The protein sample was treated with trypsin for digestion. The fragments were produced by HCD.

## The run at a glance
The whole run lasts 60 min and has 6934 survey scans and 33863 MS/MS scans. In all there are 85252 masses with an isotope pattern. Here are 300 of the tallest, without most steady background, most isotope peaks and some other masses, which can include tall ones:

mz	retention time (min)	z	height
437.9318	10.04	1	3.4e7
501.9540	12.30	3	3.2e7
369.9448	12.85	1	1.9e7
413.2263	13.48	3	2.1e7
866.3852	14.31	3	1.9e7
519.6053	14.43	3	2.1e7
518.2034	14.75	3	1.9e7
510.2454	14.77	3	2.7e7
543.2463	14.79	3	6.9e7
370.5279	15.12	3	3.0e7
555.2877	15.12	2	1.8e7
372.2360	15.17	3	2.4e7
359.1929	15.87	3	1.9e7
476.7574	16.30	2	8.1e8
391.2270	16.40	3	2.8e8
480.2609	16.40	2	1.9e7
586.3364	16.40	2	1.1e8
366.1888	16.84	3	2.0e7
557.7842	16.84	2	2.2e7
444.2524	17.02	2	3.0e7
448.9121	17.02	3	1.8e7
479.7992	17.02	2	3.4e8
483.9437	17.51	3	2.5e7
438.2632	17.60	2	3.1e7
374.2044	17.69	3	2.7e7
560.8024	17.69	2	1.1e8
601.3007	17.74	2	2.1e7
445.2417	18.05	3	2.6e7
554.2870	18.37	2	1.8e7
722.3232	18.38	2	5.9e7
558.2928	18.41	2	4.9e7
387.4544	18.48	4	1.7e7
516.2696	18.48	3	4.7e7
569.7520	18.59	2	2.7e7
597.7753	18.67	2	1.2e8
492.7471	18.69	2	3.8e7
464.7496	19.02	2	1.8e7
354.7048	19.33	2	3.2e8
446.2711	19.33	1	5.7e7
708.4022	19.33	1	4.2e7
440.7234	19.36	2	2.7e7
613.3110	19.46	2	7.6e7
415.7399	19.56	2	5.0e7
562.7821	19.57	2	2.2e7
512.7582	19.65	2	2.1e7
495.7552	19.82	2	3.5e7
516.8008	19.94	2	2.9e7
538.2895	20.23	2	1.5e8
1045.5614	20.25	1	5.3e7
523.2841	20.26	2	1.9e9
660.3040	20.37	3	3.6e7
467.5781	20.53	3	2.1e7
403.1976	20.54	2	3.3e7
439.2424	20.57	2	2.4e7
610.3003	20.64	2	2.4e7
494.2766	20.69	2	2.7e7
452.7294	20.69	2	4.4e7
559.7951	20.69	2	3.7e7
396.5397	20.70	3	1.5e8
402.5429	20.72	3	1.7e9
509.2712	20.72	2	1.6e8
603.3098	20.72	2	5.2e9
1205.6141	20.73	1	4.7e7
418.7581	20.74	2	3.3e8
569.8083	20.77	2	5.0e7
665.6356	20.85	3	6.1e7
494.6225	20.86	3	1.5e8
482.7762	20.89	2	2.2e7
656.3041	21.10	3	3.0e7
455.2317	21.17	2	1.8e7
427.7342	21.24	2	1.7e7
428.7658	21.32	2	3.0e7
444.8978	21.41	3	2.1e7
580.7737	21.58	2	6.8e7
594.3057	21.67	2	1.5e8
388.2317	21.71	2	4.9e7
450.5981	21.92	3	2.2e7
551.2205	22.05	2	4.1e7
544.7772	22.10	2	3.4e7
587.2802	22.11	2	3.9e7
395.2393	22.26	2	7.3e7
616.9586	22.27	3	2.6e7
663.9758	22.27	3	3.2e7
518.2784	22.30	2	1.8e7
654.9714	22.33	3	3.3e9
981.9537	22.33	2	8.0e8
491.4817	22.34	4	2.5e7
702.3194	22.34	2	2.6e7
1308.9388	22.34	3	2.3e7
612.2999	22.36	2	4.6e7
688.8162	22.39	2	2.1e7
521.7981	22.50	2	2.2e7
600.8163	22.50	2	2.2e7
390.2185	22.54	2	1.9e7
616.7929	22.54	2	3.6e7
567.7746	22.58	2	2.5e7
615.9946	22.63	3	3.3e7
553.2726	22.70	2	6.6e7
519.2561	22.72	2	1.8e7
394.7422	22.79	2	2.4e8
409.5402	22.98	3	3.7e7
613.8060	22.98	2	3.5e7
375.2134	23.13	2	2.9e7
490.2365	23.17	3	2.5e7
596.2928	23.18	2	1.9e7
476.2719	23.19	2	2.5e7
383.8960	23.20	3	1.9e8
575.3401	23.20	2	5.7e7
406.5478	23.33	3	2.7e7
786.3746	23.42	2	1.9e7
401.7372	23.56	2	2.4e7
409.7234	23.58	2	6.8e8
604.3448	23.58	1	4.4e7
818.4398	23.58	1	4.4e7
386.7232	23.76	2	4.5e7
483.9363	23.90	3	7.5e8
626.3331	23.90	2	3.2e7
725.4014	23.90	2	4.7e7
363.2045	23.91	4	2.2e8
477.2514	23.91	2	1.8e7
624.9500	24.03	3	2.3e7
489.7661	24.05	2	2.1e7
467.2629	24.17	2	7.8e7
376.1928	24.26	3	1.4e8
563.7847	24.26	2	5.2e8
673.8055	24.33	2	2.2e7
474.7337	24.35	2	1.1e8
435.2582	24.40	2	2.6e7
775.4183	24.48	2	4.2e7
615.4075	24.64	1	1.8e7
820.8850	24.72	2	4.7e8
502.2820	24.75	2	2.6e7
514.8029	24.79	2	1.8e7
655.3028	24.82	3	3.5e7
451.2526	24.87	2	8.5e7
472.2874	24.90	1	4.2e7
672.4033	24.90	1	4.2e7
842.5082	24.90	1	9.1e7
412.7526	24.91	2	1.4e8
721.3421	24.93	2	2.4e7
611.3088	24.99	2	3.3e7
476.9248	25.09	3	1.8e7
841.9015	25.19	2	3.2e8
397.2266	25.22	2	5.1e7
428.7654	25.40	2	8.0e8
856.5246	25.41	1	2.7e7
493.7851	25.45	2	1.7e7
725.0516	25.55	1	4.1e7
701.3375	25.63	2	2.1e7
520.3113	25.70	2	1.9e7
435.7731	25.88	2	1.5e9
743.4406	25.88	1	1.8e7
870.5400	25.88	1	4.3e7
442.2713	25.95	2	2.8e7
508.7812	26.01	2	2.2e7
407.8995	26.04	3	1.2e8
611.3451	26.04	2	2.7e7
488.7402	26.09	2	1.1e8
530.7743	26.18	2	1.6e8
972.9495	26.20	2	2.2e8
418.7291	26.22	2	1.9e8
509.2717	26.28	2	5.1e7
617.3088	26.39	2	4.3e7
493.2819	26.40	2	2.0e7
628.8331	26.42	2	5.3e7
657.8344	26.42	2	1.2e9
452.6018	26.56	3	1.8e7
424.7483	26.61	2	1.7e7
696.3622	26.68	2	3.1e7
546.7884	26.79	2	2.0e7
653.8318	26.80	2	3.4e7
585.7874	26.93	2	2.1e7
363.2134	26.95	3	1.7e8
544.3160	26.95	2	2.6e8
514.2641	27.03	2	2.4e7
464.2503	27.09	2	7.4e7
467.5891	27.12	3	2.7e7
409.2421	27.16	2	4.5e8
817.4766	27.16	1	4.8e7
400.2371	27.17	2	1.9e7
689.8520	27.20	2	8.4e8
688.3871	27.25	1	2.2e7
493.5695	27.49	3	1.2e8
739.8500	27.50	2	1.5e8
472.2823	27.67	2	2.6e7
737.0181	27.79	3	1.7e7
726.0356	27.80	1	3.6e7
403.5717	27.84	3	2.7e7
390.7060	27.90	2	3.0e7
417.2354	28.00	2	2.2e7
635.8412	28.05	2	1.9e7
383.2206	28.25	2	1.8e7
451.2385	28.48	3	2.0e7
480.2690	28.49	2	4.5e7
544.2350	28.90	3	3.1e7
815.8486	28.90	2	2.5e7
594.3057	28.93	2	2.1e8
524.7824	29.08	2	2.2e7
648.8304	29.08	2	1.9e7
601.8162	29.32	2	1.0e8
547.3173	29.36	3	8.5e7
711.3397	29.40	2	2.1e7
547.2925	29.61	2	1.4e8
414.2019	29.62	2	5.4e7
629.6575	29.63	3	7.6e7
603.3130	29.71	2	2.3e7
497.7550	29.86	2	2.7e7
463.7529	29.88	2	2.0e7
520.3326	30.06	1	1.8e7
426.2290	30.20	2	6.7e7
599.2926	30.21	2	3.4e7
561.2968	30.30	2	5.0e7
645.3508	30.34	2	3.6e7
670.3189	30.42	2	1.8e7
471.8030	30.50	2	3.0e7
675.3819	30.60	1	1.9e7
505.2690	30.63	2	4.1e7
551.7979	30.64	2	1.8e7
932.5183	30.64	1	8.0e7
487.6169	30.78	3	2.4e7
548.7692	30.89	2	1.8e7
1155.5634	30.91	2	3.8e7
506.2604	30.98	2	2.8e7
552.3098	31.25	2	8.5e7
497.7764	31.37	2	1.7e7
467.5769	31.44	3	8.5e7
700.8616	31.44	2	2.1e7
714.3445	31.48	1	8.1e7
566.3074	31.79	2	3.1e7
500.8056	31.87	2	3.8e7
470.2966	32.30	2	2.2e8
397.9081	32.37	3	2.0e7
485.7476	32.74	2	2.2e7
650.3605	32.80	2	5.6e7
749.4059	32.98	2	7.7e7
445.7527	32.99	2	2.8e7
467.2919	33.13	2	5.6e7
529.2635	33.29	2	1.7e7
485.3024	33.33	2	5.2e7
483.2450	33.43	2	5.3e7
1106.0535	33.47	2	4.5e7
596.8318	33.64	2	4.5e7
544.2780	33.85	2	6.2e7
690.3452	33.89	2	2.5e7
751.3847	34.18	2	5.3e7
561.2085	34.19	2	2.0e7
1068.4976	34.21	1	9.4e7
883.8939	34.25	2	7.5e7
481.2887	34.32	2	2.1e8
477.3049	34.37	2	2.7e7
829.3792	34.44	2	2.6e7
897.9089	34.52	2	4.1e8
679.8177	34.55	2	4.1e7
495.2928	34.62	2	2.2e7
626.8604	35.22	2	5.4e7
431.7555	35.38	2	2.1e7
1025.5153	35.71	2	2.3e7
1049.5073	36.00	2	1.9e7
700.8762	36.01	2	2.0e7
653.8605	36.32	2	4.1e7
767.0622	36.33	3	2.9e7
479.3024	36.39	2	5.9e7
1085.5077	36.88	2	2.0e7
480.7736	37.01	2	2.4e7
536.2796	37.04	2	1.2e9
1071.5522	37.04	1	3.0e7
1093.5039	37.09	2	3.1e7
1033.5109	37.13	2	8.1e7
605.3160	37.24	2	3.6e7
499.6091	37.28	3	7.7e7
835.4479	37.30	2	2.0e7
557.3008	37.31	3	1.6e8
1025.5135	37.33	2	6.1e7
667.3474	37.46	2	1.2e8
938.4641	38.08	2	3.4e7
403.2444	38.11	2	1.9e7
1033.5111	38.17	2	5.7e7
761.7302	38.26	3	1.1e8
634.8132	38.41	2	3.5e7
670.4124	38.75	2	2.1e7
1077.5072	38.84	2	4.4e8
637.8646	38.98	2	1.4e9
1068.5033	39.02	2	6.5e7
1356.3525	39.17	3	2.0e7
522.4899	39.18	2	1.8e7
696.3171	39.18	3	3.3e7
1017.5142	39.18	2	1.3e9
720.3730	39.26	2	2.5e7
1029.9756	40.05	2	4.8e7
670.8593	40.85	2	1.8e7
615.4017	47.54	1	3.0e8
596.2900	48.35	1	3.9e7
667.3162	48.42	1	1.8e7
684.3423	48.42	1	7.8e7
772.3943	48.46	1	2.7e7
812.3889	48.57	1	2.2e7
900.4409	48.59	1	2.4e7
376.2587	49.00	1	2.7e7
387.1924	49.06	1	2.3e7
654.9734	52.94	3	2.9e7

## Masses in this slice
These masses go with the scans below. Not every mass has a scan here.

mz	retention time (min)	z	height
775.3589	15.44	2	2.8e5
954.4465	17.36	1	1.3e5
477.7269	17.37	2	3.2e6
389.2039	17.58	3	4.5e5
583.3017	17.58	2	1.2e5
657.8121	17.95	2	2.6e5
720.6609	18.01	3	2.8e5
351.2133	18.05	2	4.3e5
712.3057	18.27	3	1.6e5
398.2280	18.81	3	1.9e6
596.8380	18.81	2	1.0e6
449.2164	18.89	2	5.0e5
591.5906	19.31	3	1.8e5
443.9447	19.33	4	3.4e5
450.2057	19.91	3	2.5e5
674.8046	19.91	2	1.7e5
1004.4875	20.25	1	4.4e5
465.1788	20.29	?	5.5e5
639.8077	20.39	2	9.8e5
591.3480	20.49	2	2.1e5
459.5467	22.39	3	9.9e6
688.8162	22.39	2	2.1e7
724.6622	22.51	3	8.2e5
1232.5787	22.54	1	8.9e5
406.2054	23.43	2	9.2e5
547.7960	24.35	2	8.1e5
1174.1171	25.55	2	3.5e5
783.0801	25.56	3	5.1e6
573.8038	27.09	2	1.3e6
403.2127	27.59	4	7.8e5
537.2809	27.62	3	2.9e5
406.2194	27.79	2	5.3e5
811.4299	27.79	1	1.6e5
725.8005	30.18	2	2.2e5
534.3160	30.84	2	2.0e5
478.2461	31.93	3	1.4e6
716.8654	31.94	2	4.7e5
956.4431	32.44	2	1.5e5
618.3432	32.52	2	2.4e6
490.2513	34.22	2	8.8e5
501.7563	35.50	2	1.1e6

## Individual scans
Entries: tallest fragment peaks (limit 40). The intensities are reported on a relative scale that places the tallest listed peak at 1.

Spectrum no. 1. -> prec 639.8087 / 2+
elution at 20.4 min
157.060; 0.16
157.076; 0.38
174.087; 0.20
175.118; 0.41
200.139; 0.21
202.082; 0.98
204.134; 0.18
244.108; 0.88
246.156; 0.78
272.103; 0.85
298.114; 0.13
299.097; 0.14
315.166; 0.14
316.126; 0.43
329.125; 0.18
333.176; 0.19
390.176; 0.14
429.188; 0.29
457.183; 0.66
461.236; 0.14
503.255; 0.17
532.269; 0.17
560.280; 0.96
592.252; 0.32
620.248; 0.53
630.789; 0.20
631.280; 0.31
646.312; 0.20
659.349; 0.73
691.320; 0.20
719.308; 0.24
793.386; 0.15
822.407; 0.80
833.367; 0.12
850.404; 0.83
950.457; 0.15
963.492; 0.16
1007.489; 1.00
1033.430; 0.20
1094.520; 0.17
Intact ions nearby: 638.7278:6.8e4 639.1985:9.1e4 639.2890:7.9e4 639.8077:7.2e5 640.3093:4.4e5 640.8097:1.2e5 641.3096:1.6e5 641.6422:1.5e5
Fragment annotation: 204.13 [y2 +GK], 333.18 [y3 +E], 461.24 [y4 +Q], 532.27 [y5 +A], 646.31 [y6 +N], 793.39 [y7 +F], 850.40 [y8 +G], 963.49 [y9 +I], 202.08 [b2 +NS], 316.13 [b3 +N], 315.17 [y3-18], 833.37 [y8-17], 298.11 [b3-18], 299.10 [b3-17], 174.09 [a2], 390.18 [int. GFNA]
Peptide: NSNIGFNAQEGK (0.99)

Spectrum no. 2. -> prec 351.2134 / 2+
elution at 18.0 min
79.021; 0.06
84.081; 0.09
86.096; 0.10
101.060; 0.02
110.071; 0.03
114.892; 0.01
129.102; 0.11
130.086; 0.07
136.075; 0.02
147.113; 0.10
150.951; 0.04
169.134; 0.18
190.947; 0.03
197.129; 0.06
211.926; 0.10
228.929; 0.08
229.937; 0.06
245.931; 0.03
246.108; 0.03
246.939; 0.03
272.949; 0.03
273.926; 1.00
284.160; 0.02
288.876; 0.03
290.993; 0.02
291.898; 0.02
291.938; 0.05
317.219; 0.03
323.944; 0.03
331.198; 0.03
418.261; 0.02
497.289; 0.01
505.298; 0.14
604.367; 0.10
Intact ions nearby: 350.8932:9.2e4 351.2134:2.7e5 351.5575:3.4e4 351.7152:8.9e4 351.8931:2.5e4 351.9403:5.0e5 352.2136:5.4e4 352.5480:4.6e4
Fragment annotation: 147.11 [y1 +K], 317.22 [y3 +GI], 505.30 [y5 +ST], 604.37 [y6 +V], 197.13 [b2 +PV], 284.16 [b3 +S], 129.10 [y1-18], 130.09 [y1-17], 169.13 [a2], 246.11 [int. STG], 84.08 [K-17 immonium], 86.10 [L/I immonium]
Peptide: PVSTGIK (0.98)

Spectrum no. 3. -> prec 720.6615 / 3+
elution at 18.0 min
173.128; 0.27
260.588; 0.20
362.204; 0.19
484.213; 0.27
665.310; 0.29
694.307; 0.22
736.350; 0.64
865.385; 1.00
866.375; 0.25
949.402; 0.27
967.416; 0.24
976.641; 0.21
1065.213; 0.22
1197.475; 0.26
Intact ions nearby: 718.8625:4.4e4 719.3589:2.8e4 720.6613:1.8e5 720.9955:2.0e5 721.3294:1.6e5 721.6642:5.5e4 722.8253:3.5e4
Fragment annotation: 362.20 [y3 +SQK], 665.31 [y6 +SES], 736.35 [y7 +A], 865.39 [y8 +E], 694.31 [b6], 967.42 [b9 +GSE], 484.21 [b9(2+)], 949.40 [b9-18]
Peptide: GEEHLQGSEQSIEASESSQK (0.90)

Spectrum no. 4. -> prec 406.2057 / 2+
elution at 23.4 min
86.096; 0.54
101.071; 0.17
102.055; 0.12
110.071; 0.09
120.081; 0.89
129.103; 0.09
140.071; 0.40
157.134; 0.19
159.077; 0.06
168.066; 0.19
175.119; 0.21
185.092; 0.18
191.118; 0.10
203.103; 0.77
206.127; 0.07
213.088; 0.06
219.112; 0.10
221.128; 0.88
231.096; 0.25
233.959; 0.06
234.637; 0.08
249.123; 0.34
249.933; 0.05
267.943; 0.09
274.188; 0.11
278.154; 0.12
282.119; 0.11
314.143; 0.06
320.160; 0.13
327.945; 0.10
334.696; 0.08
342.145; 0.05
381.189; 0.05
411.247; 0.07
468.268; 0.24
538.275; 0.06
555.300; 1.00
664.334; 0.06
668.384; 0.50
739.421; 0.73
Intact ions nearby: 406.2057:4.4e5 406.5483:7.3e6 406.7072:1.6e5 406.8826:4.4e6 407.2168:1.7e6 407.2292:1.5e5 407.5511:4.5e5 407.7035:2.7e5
Fragment annotation: 664.33 [y6], 129.10 [y1-18], 102.06 [E immonium], 120.08 [F immonium]
Peptide: FSMAVEK (0.25)
Probably co-isolated: TETFAISGHVR [z=3] - 175.12 [y1], 231.10 [b2], 274.19 [y2], 411.25 [y3], 468.27 [y4], 555.30 [y5], 668.38 [y6], 739.42 [y7]

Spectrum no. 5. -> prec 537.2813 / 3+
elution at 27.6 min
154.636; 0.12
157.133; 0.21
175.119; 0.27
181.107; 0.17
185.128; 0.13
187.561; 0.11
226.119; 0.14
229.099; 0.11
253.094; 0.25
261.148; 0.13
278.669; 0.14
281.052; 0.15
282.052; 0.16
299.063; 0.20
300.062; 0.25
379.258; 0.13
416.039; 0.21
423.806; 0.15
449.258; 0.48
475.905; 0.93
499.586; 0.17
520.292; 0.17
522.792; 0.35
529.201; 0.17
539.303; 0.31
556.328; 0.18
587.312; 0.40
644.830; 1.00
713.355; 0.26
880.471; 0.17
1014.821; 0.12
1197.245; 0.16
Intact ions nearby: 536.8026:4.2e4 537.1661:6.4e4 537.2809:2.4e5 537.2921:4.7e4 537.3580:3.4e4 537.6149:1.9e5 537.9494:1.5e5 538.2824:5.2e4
Fragment annotation: 175.12 [y1 +R], 556.33 [y4 +PQR], 278.67 [y4(2+)], 449.26 [y7(2+) +PML], 522.79 [y8(2+) +F], 587.31 [y9(2+) +E], 644.83 [y10(2+) +D], 713.36 [y11(2+) +H], 475.91 [y11(3+)], 499.59 [y12(3+) +A], 185.13 [b2 +LA], 539.30 [y4-17], 157.13 [a2], 226.12 [int. PQ], 229.10 [int. PM], 253.09 [int. HD], 529.20 [int. HDEF]
Peptide: LAHDEFPMLPQRR (0.99)

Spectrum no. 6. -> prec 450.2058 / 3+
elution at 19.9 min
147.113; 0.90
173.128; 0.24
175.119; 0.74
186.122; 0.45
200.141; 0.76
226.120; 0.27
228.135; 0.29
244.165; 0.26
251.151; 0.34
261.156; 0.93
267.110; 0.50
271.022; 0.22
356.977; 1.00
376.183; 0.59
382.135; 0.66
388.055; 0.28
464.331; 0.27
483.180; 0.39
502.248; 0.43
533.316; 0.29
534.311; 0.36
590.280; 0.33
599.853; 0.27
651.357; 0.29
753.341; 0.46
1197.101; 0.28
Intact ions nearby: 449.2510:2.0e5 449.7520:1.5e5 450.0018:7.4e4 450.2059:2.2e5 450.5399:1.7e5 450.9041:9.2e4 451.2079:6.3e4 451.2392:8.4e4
Fragment annotation: 147.11 [y1 +K], 261.16 [y3 +GG], 376.18 [y4 +D], 590.28 [y6 +DV], 753.34 [y7 +Y], 502.25 [y9(2+) +HL], 483.18 [b4], 186.12 [y2-18], 382.14 [int. DEH]
Peptide: TDEHLYDVDGGK (0.99)

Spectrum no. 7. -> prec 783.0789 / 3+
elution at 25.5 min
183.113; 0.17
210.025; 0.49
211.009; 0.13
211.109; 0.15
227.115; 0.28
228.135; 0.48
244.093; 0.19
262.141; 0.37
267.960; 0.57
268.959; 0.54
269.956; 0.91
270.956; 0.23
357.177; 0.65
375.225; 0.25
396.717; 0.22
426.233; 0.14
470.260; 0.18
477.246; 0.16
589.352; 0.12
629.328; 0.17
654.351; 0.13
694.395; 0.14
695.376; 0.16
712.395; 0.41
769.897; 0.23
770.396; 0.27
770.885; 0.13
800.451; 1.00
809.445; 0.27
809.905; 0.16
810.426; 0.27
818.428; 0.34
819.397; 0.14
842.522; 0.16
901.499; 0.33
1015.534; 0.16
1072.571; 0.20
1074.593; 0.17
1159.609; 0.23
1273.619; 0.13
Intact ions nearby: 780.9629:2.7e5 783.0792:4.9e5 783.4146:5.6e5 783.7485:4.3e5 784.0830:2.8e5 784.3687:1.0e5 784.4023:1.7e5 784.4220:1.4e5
Fragment annotation: 262.14 [y2 +DK], 375.23 [y3 +L], 589.35 [y5 +TL], 800.45 [y7 +PN], 901.50 [y8 +T], 1015.53 [y9 +N], 1072.57 [y10 +G], 1159.61 [y11 +S], 1273.62 [y12 +N], 769.90 [y15(2+) +PPA], 818.43 [y16(2+) +P], 228.14 [b2 +IN], 357.18 [b3 +E], 470.26 [b4 +I], 712.40 [b6 +KN], 809.45 [b7 +P], 1074.59 [b10 +PPA], 809.91 [y16-17(2+)], 211.11 [b2-17], 694.40 [b6-18], 695.38 [b6-17], 396.72 [b7-17(2+)], 629.33 [b12-18(2+)], 244.09 [int. NE], 426.23 [int. PNTL], 477.25 [int. PPPAN], 770.40 [y15(2+)+i]
Peptide: INEIKNPPPANSGNTPNTLLDK (0.99)

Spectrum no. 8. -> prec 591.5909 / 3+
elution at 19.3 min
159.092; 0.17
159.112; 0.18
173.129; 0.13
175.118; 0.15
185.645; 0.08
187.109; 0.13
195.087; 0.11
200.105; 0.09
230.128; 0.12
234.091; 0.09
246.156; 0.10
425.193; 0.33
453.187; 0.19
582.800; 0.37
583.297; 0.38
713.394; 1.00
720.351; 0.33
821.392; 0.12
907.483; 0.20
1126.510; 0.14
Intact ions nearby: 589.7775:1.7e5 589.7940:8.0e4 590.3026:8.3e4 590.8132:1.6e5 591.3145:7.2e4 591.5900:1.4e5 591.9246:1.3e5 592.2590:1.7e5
Fragment annotation: 175.12 [y1 +R], 200.11 [y3(2+) +HS], 720.35 [y6 +PHS], 821.39 [y7 +T], 1126.51 [y10 +SSM], 234.09 [a2], 159.09 [W immonium]
Peptide: TC[Carbamidomethyl]QAWSSMTPHSHSR (0.85)

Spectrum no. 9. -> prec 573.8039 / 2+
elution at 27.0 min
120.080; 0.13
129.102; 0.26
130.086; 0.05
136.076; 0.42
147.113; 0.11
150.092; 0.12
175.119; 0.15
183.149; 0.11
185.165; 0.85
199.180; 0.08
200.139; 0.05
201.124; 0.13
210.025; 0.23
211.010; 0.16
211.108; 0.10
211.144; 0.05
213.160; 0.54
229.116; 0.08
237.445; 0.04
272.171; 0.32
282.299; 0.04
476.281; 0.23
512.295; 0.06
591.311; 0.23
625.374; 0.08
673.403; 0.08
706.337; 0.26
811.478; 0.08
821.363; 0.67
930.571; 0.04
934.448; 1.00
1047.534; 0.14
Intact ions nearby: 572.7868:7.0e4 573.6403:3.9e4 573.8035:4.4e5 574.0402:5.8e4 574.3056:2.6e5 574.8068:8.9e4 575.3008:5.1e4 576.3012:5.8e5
Fragment annotation: 175.12 [y1 +R], 476.28 [y4 +TIS], 591.31 [y5 +D], 706.34 [y6 +D], 821.36 [y7 +D], 934.45 [y8 +L], 1047.53 [y9 +L], 213.16 [b2 +VL], 185.17 [a2], 201.12 [int. IS], 229.12 [int. LD]
Peptide: VLLDDDTISR (0.99)

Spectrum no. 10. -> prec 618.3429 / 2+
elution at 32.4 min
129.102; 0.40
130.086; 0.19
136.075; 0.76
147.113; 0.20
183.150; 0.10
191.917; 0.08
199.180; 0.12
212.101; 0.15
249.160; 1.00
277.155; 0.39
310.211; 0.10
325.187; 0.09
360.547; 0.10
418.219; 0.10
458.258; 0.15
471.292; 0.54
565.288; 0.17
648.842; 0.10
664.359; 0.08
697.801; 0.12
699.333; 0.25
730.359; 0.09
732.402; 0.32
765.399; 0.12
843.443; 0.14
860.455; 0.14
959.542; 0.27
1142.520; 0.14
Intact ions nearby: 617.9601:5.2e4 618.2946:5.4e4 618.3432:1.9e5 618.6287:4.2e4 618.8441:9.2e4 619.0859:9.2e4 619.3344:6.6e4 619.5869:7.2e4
Fragment annotation: 147.11 [y1 +K], 471.29 [y4 +PNI], 732.40 [y6 +NF], 860.46 [y7 +Q], 959.54 [y8 +V], 277.16 [b2 +YI], 765.40 [b6], 129.10 [y1-18], 130.09 [y1-17], 843.44 [y7-17], 249.16 [a2], 212.10 [int. PN], 325.19 [int. PNI], 136.08 [Y immonium]
Peptide: YIVQNFPNIK (0.99)

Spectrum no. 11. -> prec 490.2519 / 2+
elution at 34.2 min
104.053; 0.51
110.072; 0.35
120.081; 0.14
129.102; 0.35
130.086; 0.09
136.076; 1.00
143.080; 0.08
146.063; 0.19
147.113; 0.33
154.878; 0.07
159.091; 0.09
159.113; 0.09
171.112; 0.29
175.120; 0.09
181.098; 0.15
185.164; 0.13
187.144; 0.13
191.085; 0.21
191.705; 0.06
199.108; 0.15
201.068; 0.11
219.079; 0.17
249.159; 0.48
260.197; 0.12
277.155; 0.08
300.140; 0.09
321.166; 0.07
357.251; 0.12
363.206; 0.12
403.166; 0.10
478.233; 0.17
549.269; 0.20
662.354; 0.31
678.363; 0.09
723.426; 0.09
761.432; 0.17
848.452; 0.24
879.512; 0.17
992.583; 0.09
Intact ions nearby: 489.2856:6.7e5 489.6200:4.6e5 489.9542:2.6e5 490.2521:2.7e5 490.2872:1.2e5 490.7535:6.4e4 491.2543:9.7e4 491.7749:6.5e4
Fragment annotation: 147.11 [y1 +K], 260.20 [y2 +L], 363.21 [y3 +C], 478.23 [y4 +D], 549.27 [y5 +A], 662.35 [y6 +L], 848.45 [y8 +SV], 219.08 [b2 +MS], 129.10 [y1-18], 130.09 [y1-17], 201.07 [b2-18], 300.14 [b3-18], 191.09 [a2], 403.17 [int. LADC], 104.05 [M immonium]
Peptide: MSVLADCLK (0.99)

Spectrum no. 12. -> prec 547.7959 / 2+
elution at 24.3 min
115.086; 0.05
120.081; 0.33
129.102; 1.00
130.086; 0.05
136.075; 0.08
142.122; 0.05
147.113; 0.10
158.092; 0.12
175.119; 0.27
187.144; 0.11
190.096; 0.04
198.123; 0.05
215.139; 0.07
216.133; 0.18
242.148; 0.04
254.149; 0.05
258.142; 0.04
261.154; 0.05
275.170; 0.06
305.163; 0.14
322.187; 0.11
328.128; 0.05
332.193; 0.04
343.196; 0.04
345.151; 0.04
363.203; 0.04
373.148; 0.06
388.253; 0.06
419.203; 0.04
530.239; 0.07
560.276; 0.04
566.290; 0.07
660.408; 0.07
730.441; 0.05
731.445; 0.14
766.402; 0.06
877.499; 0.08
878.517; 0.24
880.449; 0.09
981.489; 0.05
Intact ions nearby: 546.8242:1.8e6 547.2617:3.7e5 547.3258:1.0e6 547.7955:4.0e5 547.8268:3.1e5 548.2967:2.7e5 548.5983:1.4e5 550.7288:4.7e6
Fragment annotation: 147.11 [y1 +K], 261.15 [y2 +N], 332.19 [y3 +A], 566.29 [y5 +SF], 766.40 [y7 +SI], 880.45 [y8 +N], 981.49 [y9 +T], 215.14 [b2 +IT], 129.10 [y1-18], 130.09 [y1-17], 187.14 [a2], 120.08 [F immonium]
Peptide: ITNSISFANK (0.99)

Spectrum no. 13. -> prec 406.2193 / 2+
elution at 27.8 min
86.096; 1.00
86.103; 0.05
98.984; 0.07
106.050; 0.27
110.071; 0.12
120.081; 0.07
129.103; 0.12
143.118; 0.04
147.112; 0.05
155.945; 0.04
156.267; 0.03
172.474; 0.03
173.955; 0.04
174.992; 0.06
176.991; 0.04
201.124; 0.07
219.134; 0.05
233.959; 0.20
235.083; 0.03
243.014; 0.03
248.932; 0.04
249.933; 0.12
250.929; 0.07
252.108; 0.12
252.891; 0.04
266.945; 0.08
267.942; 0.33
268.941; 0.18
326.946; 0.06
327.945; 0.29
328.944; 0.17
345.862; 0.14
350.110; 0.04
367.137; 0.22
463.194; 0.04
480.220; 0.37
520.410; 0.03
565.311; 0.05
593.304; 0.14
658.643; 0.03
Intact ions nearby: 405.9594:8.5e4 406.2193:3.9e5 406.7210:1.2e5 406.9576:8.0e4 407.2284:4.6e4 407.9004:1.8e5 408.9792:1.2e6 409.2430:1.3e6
Fragment annotation: 106.05 [y1 +S], 219.13 [y2 +L], 252.11 [b2 +NH], 367.14 [b3 +D], 480.22 [b4 +L], 593.30 [b5 +L], 201.12 [y2-18], 235.08 [b2-17], 350.11 [b3-17], 463.19 [b4-17], 565.31 [a5], 86.10 [L/I immonium], 110.07 [H immonium]
Peptide: NHDLLLS (0.98)

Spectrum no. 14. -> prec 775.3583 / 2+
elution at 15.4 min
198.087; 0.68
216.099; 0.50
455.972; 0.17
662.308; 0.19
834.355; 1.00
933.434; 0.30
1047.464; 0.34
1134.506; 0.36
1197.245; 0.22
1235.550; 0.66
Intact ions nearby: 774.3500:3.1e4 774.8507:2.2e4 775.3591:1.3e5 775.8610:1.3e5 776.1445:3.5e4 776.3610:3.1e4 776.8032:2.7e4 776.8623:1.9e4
Fragment annotation: 662.31 [y6], 834.36 [y8 +GD], 933.43 [y9 +V], 1047.46 [y10 +N], 1134.51 [y11 +S], 1235.55 [y12 +T], 216.10 [b3 +GSA], 198.09 [b3-18]
Peptide: GSAVTSNVGDTNNDAK (0.90)

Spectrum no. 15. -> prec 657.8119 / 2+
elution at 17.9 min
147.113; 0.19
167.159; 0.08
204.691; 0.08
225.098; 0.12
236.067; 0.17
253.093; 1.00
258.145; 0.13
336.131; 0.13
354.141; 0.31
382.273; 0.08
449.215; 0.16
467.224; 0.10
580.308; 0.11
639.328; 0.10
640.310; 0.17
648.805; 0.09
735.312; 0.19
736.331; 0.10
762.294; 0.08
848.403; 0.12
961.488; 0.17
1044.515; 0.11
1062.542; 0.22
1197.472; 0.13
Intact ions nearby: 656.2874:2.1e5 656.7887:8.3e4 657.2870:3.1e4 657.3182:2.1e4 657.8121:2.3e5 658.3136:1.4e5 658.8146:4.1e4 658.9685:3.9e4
Fragment annotation: 147.11 [y1 +K], 735.31 [y6], 848.40 [y7 +I], 961.49 [y8 +L], 1062.54 [y9 +T], 253.09 [b2 +DH], 354.14 [b3 +T], 467.22 [b4 +L], 580.31 [b5 +I], 258.15 [y2-18], 1044.52 [y9-18], 336.13 [b3-18], 449.22 [b4-18], 225.10 [a2], 648.81 [precursor-18(2+)]
Peptide: DHTLITNDEEK (0.99)

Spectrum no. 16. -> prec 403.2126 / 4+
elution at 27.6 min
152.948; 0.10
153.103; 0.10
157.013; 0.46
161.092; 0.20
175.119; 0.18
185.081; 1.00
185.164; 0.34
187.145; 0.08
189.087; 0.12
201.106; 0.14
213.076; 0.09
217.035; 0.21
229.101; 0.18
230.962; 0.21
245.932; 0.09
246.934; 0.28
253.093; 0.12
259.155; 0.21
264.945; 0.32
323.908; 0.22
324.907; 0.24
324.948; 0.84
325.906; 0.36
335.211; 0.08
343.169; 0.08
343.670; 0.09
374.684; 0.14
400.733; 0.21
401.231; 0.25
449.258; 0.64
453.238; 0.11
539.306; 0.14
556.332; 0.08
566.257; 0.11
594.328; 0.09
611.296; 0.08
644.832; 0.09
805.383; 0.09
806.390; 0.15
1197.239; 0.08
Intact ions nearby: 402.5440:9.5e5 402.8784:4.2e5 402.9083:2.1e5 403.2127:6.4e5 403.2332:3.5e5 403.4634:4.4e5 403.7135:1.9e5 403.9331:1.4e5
The same neutral mass as scan 5, at another charge and at about the same time. Shared peaks include scan 5's y1, y4, y7(2+) and y10(2+).
Fragment annotation: 175.12 [y1 +R], 556.33 [y4 +PQR], 335.21 [y5(2+) +L], 400.73 [y6(2+) +M], 449.26 [y7(2+) +P], 644.83 [y10(2+) +DEF], 566.26 [b5], 539.31 [y4-17]
Peptide: LAHDEFPMLPQRR (0.99)

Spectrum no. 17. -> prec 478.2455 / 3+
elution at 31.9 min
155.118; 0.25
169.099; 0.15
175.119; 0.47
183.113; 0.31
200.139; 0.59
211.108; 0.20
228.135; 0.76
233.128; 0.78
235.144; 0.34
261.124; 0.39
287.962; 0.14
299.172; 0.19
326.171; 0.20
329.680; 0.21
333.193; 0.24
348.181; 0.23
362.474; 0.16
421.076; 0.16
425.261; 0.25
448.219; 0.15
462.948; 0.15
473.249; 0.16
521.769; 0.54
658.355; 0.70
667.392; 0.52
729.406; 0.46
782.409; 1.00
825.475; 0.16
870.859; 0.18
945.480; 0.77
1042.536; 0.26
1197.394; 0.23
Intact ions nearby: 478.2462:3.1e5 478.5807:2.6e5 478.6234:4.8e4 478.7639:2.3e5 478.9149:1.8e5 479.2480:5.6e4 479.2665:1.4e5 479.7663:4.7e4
Fragment annotation: 175.12 [y1 +R], 425.26 [y3 +LH], 667.39 [y5 +EL], 782.41 [y6 +D], 945.48 [y7 +Y], 473.25 [y7(2+)], 1042.54 [y8 +P], 521.77 [y8(2+)], 228.14 [b3 +GAV], 200.14 [a3], 233.13 [int. YP-28], 261.12 [int. YP]
Peptide: GAVYPYDELLHR (0.99)

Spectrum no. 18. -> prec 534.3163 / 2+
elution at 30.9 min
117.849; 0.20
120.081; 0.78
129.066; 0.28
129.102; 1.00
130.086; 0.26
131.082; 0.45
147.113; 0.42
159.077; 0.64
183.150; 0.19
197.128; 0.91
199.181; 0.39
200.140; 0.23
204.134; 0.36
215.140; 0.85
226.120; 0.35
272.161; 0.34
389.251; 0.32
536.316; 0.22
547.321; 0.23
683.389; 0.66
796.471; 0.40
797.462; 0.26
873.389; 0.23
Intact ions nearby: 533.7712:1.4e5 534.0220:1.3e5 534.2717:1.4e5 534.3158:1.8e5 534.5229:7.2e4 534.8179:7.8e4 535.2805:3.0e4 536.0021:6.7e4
Fragment annotation: 147.11 [y1 +K], 389.25 [y3 +NK], 536.32 [y4 +F], 683.39 [y5 +F], 796.47 [y6 +I], 159.08 [b2 +SA], 272.16 [b3 +L], 129.10 [y1-18], 130.09 [y1-17], 131.08 [a2], 120.08 [F immonium]
Peptide: SALIFFNKK (0.99)

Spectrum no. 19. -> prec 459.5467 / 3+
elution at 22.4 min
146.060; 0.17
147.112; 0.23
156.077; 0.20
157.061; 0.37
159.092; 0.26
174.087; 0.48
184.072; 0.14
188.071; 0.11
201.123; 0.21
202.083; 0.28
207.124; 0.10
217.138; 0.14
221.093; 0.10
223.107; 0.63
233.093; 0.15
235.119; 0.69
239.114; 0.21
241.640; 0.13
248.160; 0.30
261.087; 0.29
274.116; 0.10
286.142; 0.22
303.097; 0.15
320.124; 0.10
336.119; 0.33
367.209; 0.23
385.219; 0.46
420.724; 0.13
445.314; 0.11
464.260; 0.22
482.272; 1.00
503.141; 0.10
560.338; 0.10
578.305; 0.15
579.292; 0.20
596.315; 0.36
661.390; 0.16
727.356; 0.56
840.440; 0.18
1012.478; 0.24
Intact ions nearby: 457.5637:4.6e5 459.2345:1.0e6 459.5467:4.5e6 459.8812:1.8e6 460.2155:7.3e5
Fragment annotation: 147.11 [y1 +K], 248.16 [y2 +T], 385.22 [y3 +H], 482.27 [y4 +P], 241.64 [y4(2+)], 596.32 [y5 +N], 727.36 [y6 +M], 840.44 [y7 +L], 420.72 [y7(2+)], 202.08 [b2 +NS], 367.21 [y3-18], 464.26 [y4-18], 578.31 [y5-18], 579.29 [y5-17], 184.07 [b2-18], 174.09 [a2], 207.12 [int. PH-28], 221.09 [int. YG], 235.12 [int. PH], 239.11 [int. HT], 286.14 [int. GDL], 336.12 [int. YGD]
Peptide: NSYGDLMNPHTK (0.99)

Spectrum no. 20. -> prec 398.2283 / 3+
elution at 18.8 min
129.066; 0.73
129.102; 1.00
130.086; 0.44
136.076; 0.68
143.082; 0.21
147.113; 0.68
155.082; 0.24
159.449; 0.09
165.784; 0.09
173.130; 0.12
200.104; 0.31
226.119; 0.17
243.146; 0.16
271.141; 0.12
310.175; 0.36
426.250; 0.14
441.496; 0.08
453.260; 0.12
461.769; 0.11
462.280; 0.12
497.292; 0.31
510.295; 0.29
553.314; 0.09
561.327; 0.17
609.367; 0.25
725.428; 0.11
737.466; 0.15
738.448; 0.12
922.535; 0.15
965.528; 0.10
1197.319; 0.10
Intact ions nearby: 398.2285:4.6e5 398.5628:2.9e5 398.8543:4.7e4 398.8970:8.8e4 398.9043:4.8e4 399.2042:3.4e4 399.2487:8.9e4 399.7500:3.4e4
Fragment annotation: 147.11 [y1 +K], 310.18 [y2 +Y], 510.30 [y4 +SL], 609.37 [y5 +V], 737.47 [y6 +K], 426.25 [y7(2+) +N], 922.54 [y8 +A], 461.77 [y8(2+)], 497.29 [y9(2+) +A], 561.33 [y11(2+) +GA], 129.07 [b2 +AG], 200.10 [b3 +A], 271.14 [b4 +A], 129.10 [y1-18], 130.09 [y1-17], 453.26 [y8-17(2+)], 243.15 [a4], 143.08 [int. AA], 136.08 [Y immonium]
Peptide: AGAAANKVSLYK (0.99)

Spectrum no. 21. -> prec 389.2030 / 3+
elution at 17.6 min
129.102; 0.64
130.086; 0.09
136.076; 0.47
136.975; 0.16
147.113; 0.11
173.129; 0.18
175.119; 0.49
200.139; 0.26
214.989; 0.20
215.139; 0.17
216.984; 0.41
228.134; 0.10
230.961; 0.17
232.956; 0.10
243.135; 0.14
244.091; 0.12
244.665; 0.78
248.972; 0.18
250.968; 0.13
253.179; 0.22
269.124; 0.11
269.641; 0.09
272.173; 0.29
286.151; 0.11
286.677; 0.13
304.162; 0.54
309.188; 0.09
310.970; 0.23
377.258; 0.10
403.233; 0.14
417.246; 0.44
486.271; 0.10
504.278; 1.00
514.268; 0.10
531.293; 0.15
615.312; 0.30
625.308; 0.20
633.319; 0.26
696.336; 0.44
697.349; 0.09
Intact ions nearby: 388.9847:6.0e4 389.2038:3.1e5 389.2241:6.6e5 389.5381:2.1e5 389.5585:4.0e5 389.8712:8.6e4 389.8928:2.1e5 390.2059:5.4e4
Fragment annotation: 175.12 [y1 +R], 272.17 [y2 +P], 269.64 [y4(2+) +HE], 625.31 [y5 +S], 696.34 [y6 +A], 243.14 [b2 +LE], 215.14 [a2]
Peptide: LENIASHEPR (0.99)

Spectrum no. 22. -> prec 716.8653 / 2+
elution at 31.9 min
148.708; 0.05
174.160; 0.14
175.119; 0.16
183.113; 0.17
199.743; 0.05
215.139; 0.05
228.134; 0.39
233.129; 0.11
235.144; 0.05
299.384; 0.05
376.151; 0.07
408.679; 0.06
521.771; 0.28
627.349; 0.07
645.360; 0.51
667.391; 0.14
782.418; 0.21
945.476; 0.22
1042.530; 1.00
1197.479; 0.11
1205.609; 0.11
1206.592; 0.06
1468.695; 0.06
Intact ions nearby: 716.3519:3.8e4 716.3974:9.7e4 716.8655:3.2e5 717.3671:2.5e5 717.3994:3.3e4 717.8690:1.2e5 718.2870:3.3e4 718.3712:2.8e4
Same neutral mass as scan 17, in a different charge state and at about the same time. The peaks in common include that scan's b3, y1, y5, y6, y7, y8 and y8(2+).
Fragment annotation: 175.12 [y1 +R], 667.39 [y5], 782.42 [y6 +D], 945.48 [y7 +Y], 1042.53 [y8 +P], 521.77 [y8(2+)], 1205.61 [y9 +Y], 228.13 [b3 +GAV], 376.15 [int. PYD]
Peptide: GAVYPYDELLHR (0.99)

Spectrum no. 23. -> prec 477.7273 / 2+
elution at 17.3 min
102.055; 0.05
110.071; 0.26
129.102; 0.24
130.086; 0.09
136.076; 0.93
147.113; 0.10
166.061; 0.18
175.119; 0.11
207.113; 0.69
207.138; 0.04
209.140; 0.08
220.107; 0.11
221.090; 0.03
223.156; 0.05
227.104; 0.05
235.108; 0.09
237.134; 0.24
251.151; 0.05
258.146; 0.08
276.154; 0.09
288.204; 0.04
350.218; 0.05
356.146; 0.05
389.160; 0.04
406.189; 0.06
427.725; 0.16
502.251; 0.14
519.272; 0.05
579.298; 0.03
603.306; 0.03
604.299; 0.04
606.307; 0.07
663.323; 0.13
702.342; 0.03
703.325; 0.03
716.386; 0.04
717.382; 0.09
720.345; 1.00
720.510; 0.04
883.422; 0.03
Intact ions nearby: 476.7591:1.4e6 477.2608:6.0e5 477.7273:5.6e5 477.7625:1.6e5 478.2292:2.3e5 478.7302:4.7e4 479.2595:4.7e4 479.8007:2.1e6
Fragment annotation: 175.12 [y1 +R], 406.19 [y3 +C[Carbamidomethyl]A], 519.27 [y4 +I], 606.31 [y5 +S], 663.32 [y6 +G], 720.35 [y7 +G], 883.42 [y8 +Y], 235.11 [b2 +AY], 389.16 [y3-17], 502.25 [y4-17], 702.34 [y7-18], 703.33 [y7-17], 207.11 [a2], 258.15 [int. GSI], 136.08 [Y immonium]
Peptide: AYGGSIC[Carbamidomethyl]AR (0.99)

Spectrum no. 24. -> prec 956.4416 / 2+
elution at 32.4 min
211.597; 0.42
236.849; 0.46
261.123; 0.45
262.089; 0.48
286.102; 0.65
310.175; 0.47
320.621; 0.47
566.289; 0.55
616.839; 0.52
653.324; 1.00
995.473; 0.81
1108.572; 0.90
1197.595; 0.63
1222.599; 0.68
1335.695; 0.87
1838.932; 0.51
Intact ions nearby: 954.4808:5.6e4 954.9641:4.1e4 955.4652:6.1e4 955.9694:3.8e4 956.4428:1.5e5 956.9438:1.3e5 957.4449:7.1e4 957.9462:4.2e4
Fragment annotation: 310.18 [y2 +YK], 566.29 [y5 +ANA], 653.32 [y6 +S], 995.47 [y9 +NID], 1108.57 [y10 +L], 1222.60 [y11 +N], 1335.70 [y12 +L]
Peptide: DC[Carbamidomethyl]TEALNLNIDSANAYK (0.90)

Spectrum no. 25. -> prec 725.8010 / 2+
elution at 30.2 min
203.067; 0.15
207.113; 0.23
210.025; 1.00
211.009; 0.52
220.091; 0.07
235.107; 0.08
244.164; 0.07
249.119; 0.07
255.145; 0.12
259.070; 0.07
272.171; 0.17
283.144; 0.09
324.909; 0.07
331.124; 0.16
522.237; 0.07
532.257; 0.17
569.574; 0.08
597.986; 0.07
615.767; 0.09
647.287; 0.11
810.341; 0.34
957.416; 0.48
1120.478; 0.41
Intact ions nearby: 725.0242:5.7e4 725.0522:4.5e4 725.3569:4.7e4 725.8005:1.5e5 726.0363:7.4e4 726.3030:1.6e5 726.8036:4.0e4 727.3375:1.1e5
Fragment annotation: 272.17 [y2 +PR], 532.26 [y4 +EM], 647.29 [y5 +D], 810.34 [y6 +Y], 957.42 [y7 +F], 1120.48 [y8 +Y], 203.07 [b2 +SD], 331.12 [b3 +Q], 255.15 [y2-17], 615.77 [y9-18(2+)]
Peptide: SDQYFYDEMPR (0.99)

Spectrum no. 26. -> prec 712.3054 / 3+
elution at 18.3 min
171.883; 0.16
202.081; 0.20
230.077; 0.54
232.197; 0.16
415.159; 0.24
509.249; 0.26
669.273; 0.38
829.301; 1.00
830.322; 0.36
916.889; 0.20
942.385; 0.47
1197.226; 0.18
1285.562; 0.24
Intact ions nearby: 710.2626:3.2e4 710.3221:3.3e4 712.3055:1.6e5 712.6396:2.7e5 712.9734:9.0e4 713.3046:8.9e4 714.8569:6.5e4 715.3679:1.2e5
Fragment annotation: 509.25 [y4], 669.27 [y5 +C[Carbamidomethyl]], 829.30 [y6 +C[Carbamidomethyl]], 415.16 [y6(2+)], 942.39 [y7 +I], 1285.56 [y10 +NTQ], 230.08 [b2 +DN], 202.08 [a2]
Peptide: DNYTNNKNTQIC[Carbamidomethyl]C[Carbamidomethyl]YNGR (0.90)

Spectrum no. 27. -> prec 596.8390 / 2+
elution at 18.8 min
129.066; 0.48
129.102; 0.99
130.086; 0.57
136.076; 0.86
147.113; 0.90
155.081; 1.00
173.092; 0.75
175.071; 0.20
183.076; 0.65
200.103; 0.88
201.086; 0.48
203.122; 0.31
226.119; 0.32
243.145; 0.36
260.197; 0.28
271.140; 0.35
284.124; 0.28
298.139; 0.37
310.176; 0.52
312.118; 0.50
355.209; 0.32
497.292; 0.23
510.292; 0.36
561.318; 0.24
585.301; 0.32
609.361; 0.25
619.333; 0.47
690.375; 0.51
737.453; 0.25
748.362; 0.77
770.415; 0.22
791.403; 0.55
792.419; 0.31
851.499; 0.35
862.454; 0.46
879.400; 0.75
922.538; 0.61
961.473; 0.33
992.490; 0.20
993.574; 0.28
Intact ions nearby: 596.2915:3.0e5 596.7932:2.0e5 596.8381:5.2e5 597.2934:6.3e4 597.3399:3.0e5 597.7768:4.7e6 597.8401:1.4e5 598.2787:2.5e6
The same neutral mass as scan 20, in a different charge state and at about the same time. Shared peaks include that scan's y1, y2, y4, y5, y6, y8, y9(2+) and y11(2+).
Fragment annotation: 147.11 [y1 +K], 310.18 [y2 +Y], 510.29 [y4 +SL], 609.36 [y5 +V], 737.45 [y6 +K], 851.50 [y7 +N], 922.54 [y8 +A], 993.57 [y9 +A], 497.29 [y9(2+)], 561.32 [y11(2+) +GA], 129.07 [b2 +AG], 200.10 [b3 +A], 271.14 [b4 +A], 770.42 [b9], 129.10 [y1-18], 130.09 [y1-17], 243.15 [a4], 136.08 [Y immonium]
Peptide: AGAAANKVSLYK (0.99)
Probably co-isolated: DSIMYTEHAK [z=2] - 355.21 [y3], 585.30 [y5], 748.36 [y6], 879.40 [y7], 992.49 [y8]

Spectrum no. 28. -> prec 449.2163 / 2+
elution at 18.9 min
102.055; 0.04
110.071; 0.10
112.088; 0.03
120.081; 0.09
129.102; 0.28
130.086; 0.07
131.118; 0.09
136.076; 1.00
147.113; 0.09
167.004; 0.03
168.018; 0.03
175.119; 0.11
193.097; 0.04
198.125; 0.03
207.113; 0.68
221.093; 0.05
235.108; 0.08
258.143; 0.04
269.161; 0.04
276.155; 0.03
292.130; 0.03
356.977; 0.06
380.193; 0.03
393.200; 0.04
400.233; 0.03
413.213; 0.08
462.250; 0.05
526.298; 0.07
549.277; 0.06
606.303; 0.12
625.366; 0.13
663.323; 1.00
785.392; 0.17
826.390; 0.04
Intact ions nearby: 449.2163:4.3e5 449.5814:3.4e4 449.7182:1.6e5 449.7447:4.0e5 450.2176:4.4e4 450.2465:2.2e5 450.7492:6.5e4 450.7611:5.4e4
Against scan 23, this peptide measures about 57.02 Da lighter. Recurring here: scan 23's b2 and y1. Moved by the same mass: that scan's y4 to 462.25, y6 to 606.30, y7 to 663.32, y8 to 826.39.
Fragment annotation: 175.12 [y1 +R], 462.25 [y4 +ICA], 606.30 [y6 +GS], 663.32 [y7 +G], 826.39 [y8 +Y], 235.11 [b2 +AY], 292.13 [b3 +G], 207.11 [a2], 193.10 [int. YG-28], 221.09 [int. YG], 112.09 [R-17 immonium], 136.08 [Y immonium]
Peptide: AYGGSICAR (0.99)

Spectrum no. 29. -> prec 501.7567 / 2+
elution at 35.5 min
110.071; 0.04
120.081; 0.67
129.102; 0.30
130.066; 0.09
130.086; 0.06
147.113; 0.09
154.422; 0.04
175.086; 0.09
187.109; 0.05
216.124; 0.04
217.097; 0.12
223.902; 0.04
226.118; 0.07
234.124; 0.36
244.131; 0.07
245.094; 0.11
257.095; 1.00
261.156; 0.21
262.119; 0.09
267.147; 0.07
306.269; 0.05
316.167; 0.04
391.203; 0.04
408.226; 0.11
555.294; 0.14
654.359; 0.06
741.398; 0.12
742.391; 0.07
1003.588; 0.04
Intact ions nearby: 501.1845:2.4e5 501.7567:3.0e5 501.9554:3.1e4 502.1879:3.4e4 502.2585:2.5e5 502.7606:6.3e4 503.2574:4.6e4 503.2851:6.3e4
Fragment annotation: 147.11 [y1 +K], 261.16 [y2 +N], 408.23 [y3 +F], 555.29 [y4 +F], 654.36 [y5 +V], 741.40 [y6 +S], 262.12 [b2 +NF], 129.10 [y1-18], 130.09 [y1-17], 244.13 [y2-17], 391.20 [y3-17], 245.09 [b2-17], 234.12 [a2], 187.11 [int. SV], 120.08 [F immonium]
Peptide: NFSVFFNK (0.99)

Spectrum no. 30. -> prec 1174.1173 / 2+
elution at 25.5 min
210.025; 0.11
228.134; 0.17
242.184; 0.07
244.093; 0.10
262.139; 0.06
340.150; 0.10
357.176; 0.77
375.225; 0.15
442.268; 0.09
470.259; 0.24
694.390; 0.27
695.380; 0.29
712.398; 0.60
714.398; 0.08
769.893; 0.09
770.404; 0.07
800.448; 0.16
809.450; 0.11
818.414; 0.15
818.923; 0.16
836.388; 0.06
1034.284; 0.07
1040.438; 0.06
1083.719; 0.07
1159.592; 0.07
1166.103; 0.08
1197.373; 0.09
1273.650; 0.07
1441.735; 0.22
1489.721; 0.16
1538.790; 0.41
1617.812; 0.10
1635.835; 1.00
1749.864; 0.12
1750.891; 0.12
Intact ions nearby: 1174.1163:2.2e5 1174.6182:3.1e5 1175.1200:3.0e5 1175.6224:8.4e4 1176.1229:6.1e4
Same neutral mass as scan 7, in a different charge state and at about the same time. The peaks in common include scan 7's b6, b7, y2, y3, y7, y11, y15(2+) and y16(2+).
Fragment annotation: 262.14 [y2 +DK], 375.23 [y3 +L], 800.45 [y7], 1159.59 [y11], 1273.65 [y12 +N], 1441.74 [y14 +PA], 1538.79 [y15 +P], 769.89 [y15(2+)], 1635.84 [y16 +P], 818.41 [y16(2+)], 1749.86 [y17 +N], 228.13 [b2 +IN], 357.18 [b3 +E], 470.26 [b4 +I], 712.40 [b6 +KN], 809.45 [b7 +P], 1617.81 [y16-18], 340.15 [b3-17], 694.39 [b6-18], 695.38 [b6-17], 442.27 [a4], 242.18 [int. IK], 244.09 [int. NE], 818.92 [y16(2+)+i]
Peptide: INEIKNPPPANSGNTPNTLLDK (0.99)

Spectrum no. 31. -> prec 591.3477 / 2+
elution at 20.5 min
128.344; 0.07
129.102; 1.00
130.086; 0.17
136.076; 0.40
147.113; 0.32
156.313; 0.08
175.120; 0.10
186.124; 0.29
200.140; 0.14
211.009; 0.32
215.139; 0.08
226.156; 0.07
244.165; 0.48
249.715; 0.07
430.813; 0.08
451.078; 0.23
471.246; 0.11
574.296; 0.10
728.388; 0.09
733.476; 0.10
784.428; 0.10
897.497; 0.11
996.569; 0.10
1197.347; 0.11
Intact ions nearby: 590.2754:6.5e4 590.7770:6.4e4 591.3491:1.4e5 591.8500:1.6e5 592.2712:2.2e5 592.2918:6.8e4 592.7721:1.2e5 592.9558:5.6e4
Fragment annotation: 147.11 [y1 +K], 244.17 [y2 +P], 784.43 [y7], 897.50 [y8 +L], 996.57 [y9 +V], 186.12 [b2 +GK], 728.39 [b7], 129.10 [y1-18], 130.09 [y1-17], 226.16 [y2-18]
Peptide: GKVLSNEPIPK (0.99)

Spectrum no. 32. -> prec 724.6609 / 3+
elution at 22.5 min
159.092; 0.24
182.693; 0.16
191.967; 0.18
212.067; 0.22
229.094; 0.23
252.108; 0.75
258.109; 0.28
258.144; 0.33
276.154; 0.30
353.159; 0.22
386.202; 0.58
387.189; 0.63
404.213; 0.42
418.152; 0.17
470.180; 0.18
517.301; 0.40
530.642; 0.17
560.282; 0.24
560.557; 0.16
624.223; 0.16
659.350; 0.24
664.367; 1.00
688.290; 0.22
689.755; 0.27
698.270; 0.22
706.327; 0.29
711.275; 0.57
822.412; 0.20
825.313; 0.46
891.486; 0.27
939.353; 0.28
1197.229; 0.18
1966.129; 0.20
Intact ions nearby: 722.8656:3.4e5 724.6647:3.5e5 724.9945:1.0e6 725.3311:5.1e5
Fragment annotation: 276.15 [y2 +EK], 404.21 [y3 +Q], 517.30 [y4 +I], 664.37 [y5 +F], 891.49 [y7 +NI], 252.11 [b2 +HN], 353.16 [b3 +T], 711.28 [b6 +END], 825.31 [b7 +N], 939.35 [b8 +N], 470.18 [b8(2+)], 698.27 [b12(2+)], 258.14 [y2-18], 386.20 [y3-18], 387.19 [y3-17], 689.76 [b12-17(2+)], 229.09 [int. NN], 258.11 [int. QE]
Peptide: HNTENDNNNNNNIFIQEK (0.99)

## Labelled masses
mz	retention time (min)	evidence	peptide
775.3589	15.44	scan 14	GSAVTSNVGDTNNDAK
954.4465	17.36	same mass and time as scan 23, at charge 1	AYGGSIC[Carbamidomethyl]AR
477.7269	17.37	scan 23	AYGGSIC[Carbamidomethyl]AR
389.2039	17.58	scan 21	LENIASHEPR
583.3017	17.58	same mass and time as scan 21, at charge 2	LENIASHEPR
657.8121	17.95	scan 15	DHTLITNDEEK
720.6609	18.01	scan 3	GEEHLQGSEQSIEASESSQK
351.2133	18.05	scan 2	PVSTGIK
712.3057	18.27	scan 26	DNYTNNKNTQIC[Carbamidomethyl]C[Carbamidomethyl]YNGR
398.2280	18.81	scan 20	AGAAANKVSLYK
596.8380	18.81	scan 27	AGAAANKVSLYK
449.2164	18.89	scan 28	AYGGSICAR
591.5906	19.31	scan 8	TC[Carbamidomethyl]QAWSSMTPHSHSR
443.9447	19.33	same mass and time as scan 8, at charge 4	TC[Carbamidomethyl]QAWSSMTPHSHSR
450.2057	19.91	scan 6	TDEHLYDVDGGK
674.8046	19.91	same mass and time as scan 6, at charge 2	TDEHLYDVDGGK
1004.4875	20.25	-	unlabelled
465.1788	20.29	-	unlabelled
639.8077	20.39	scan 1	NSNIGFNAQEGK
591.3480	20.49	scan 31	GKVLSNEPIPK
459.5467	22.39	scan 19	NSYGDLMNPHTK
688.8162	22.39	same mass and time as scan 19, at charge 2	NSYGDLMNPHTK
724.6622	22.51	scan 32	HNTENDNNNNNNIFIQEK
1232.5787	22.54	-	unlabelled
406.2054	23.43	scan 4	FSMAVEK (only a guess)
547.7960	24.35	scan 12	ITNSISFANK
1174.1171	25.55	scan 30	INEIKNPPPANSGNTPNTLLDK
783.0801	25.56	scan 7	INEIKNPPPANSGNTPNTLLDK
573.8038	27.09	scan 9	VLLDDDTISR
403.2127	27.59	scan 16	LAHDEFPMLPQRR
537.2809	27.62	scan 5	LAHDEFPMLPQRR
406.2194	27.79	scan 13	NHDLLLS
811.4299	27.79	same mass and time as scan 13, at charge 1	NHDLLLS
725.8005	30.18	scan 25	SDQYFYDEMPR
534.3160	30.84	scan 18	SALIFFNKK
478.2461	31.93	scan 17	GAVYPYDELLHR
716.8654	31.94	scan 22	GAVYPYDELLHR
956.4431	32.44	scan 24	DC[Carbamidomethyl]TEALNLNIDSANAYK
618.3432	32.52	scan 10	YIVQNFPNIK
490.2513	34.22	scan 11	MSVLADCLK
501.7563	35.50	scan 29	NFSVFFNK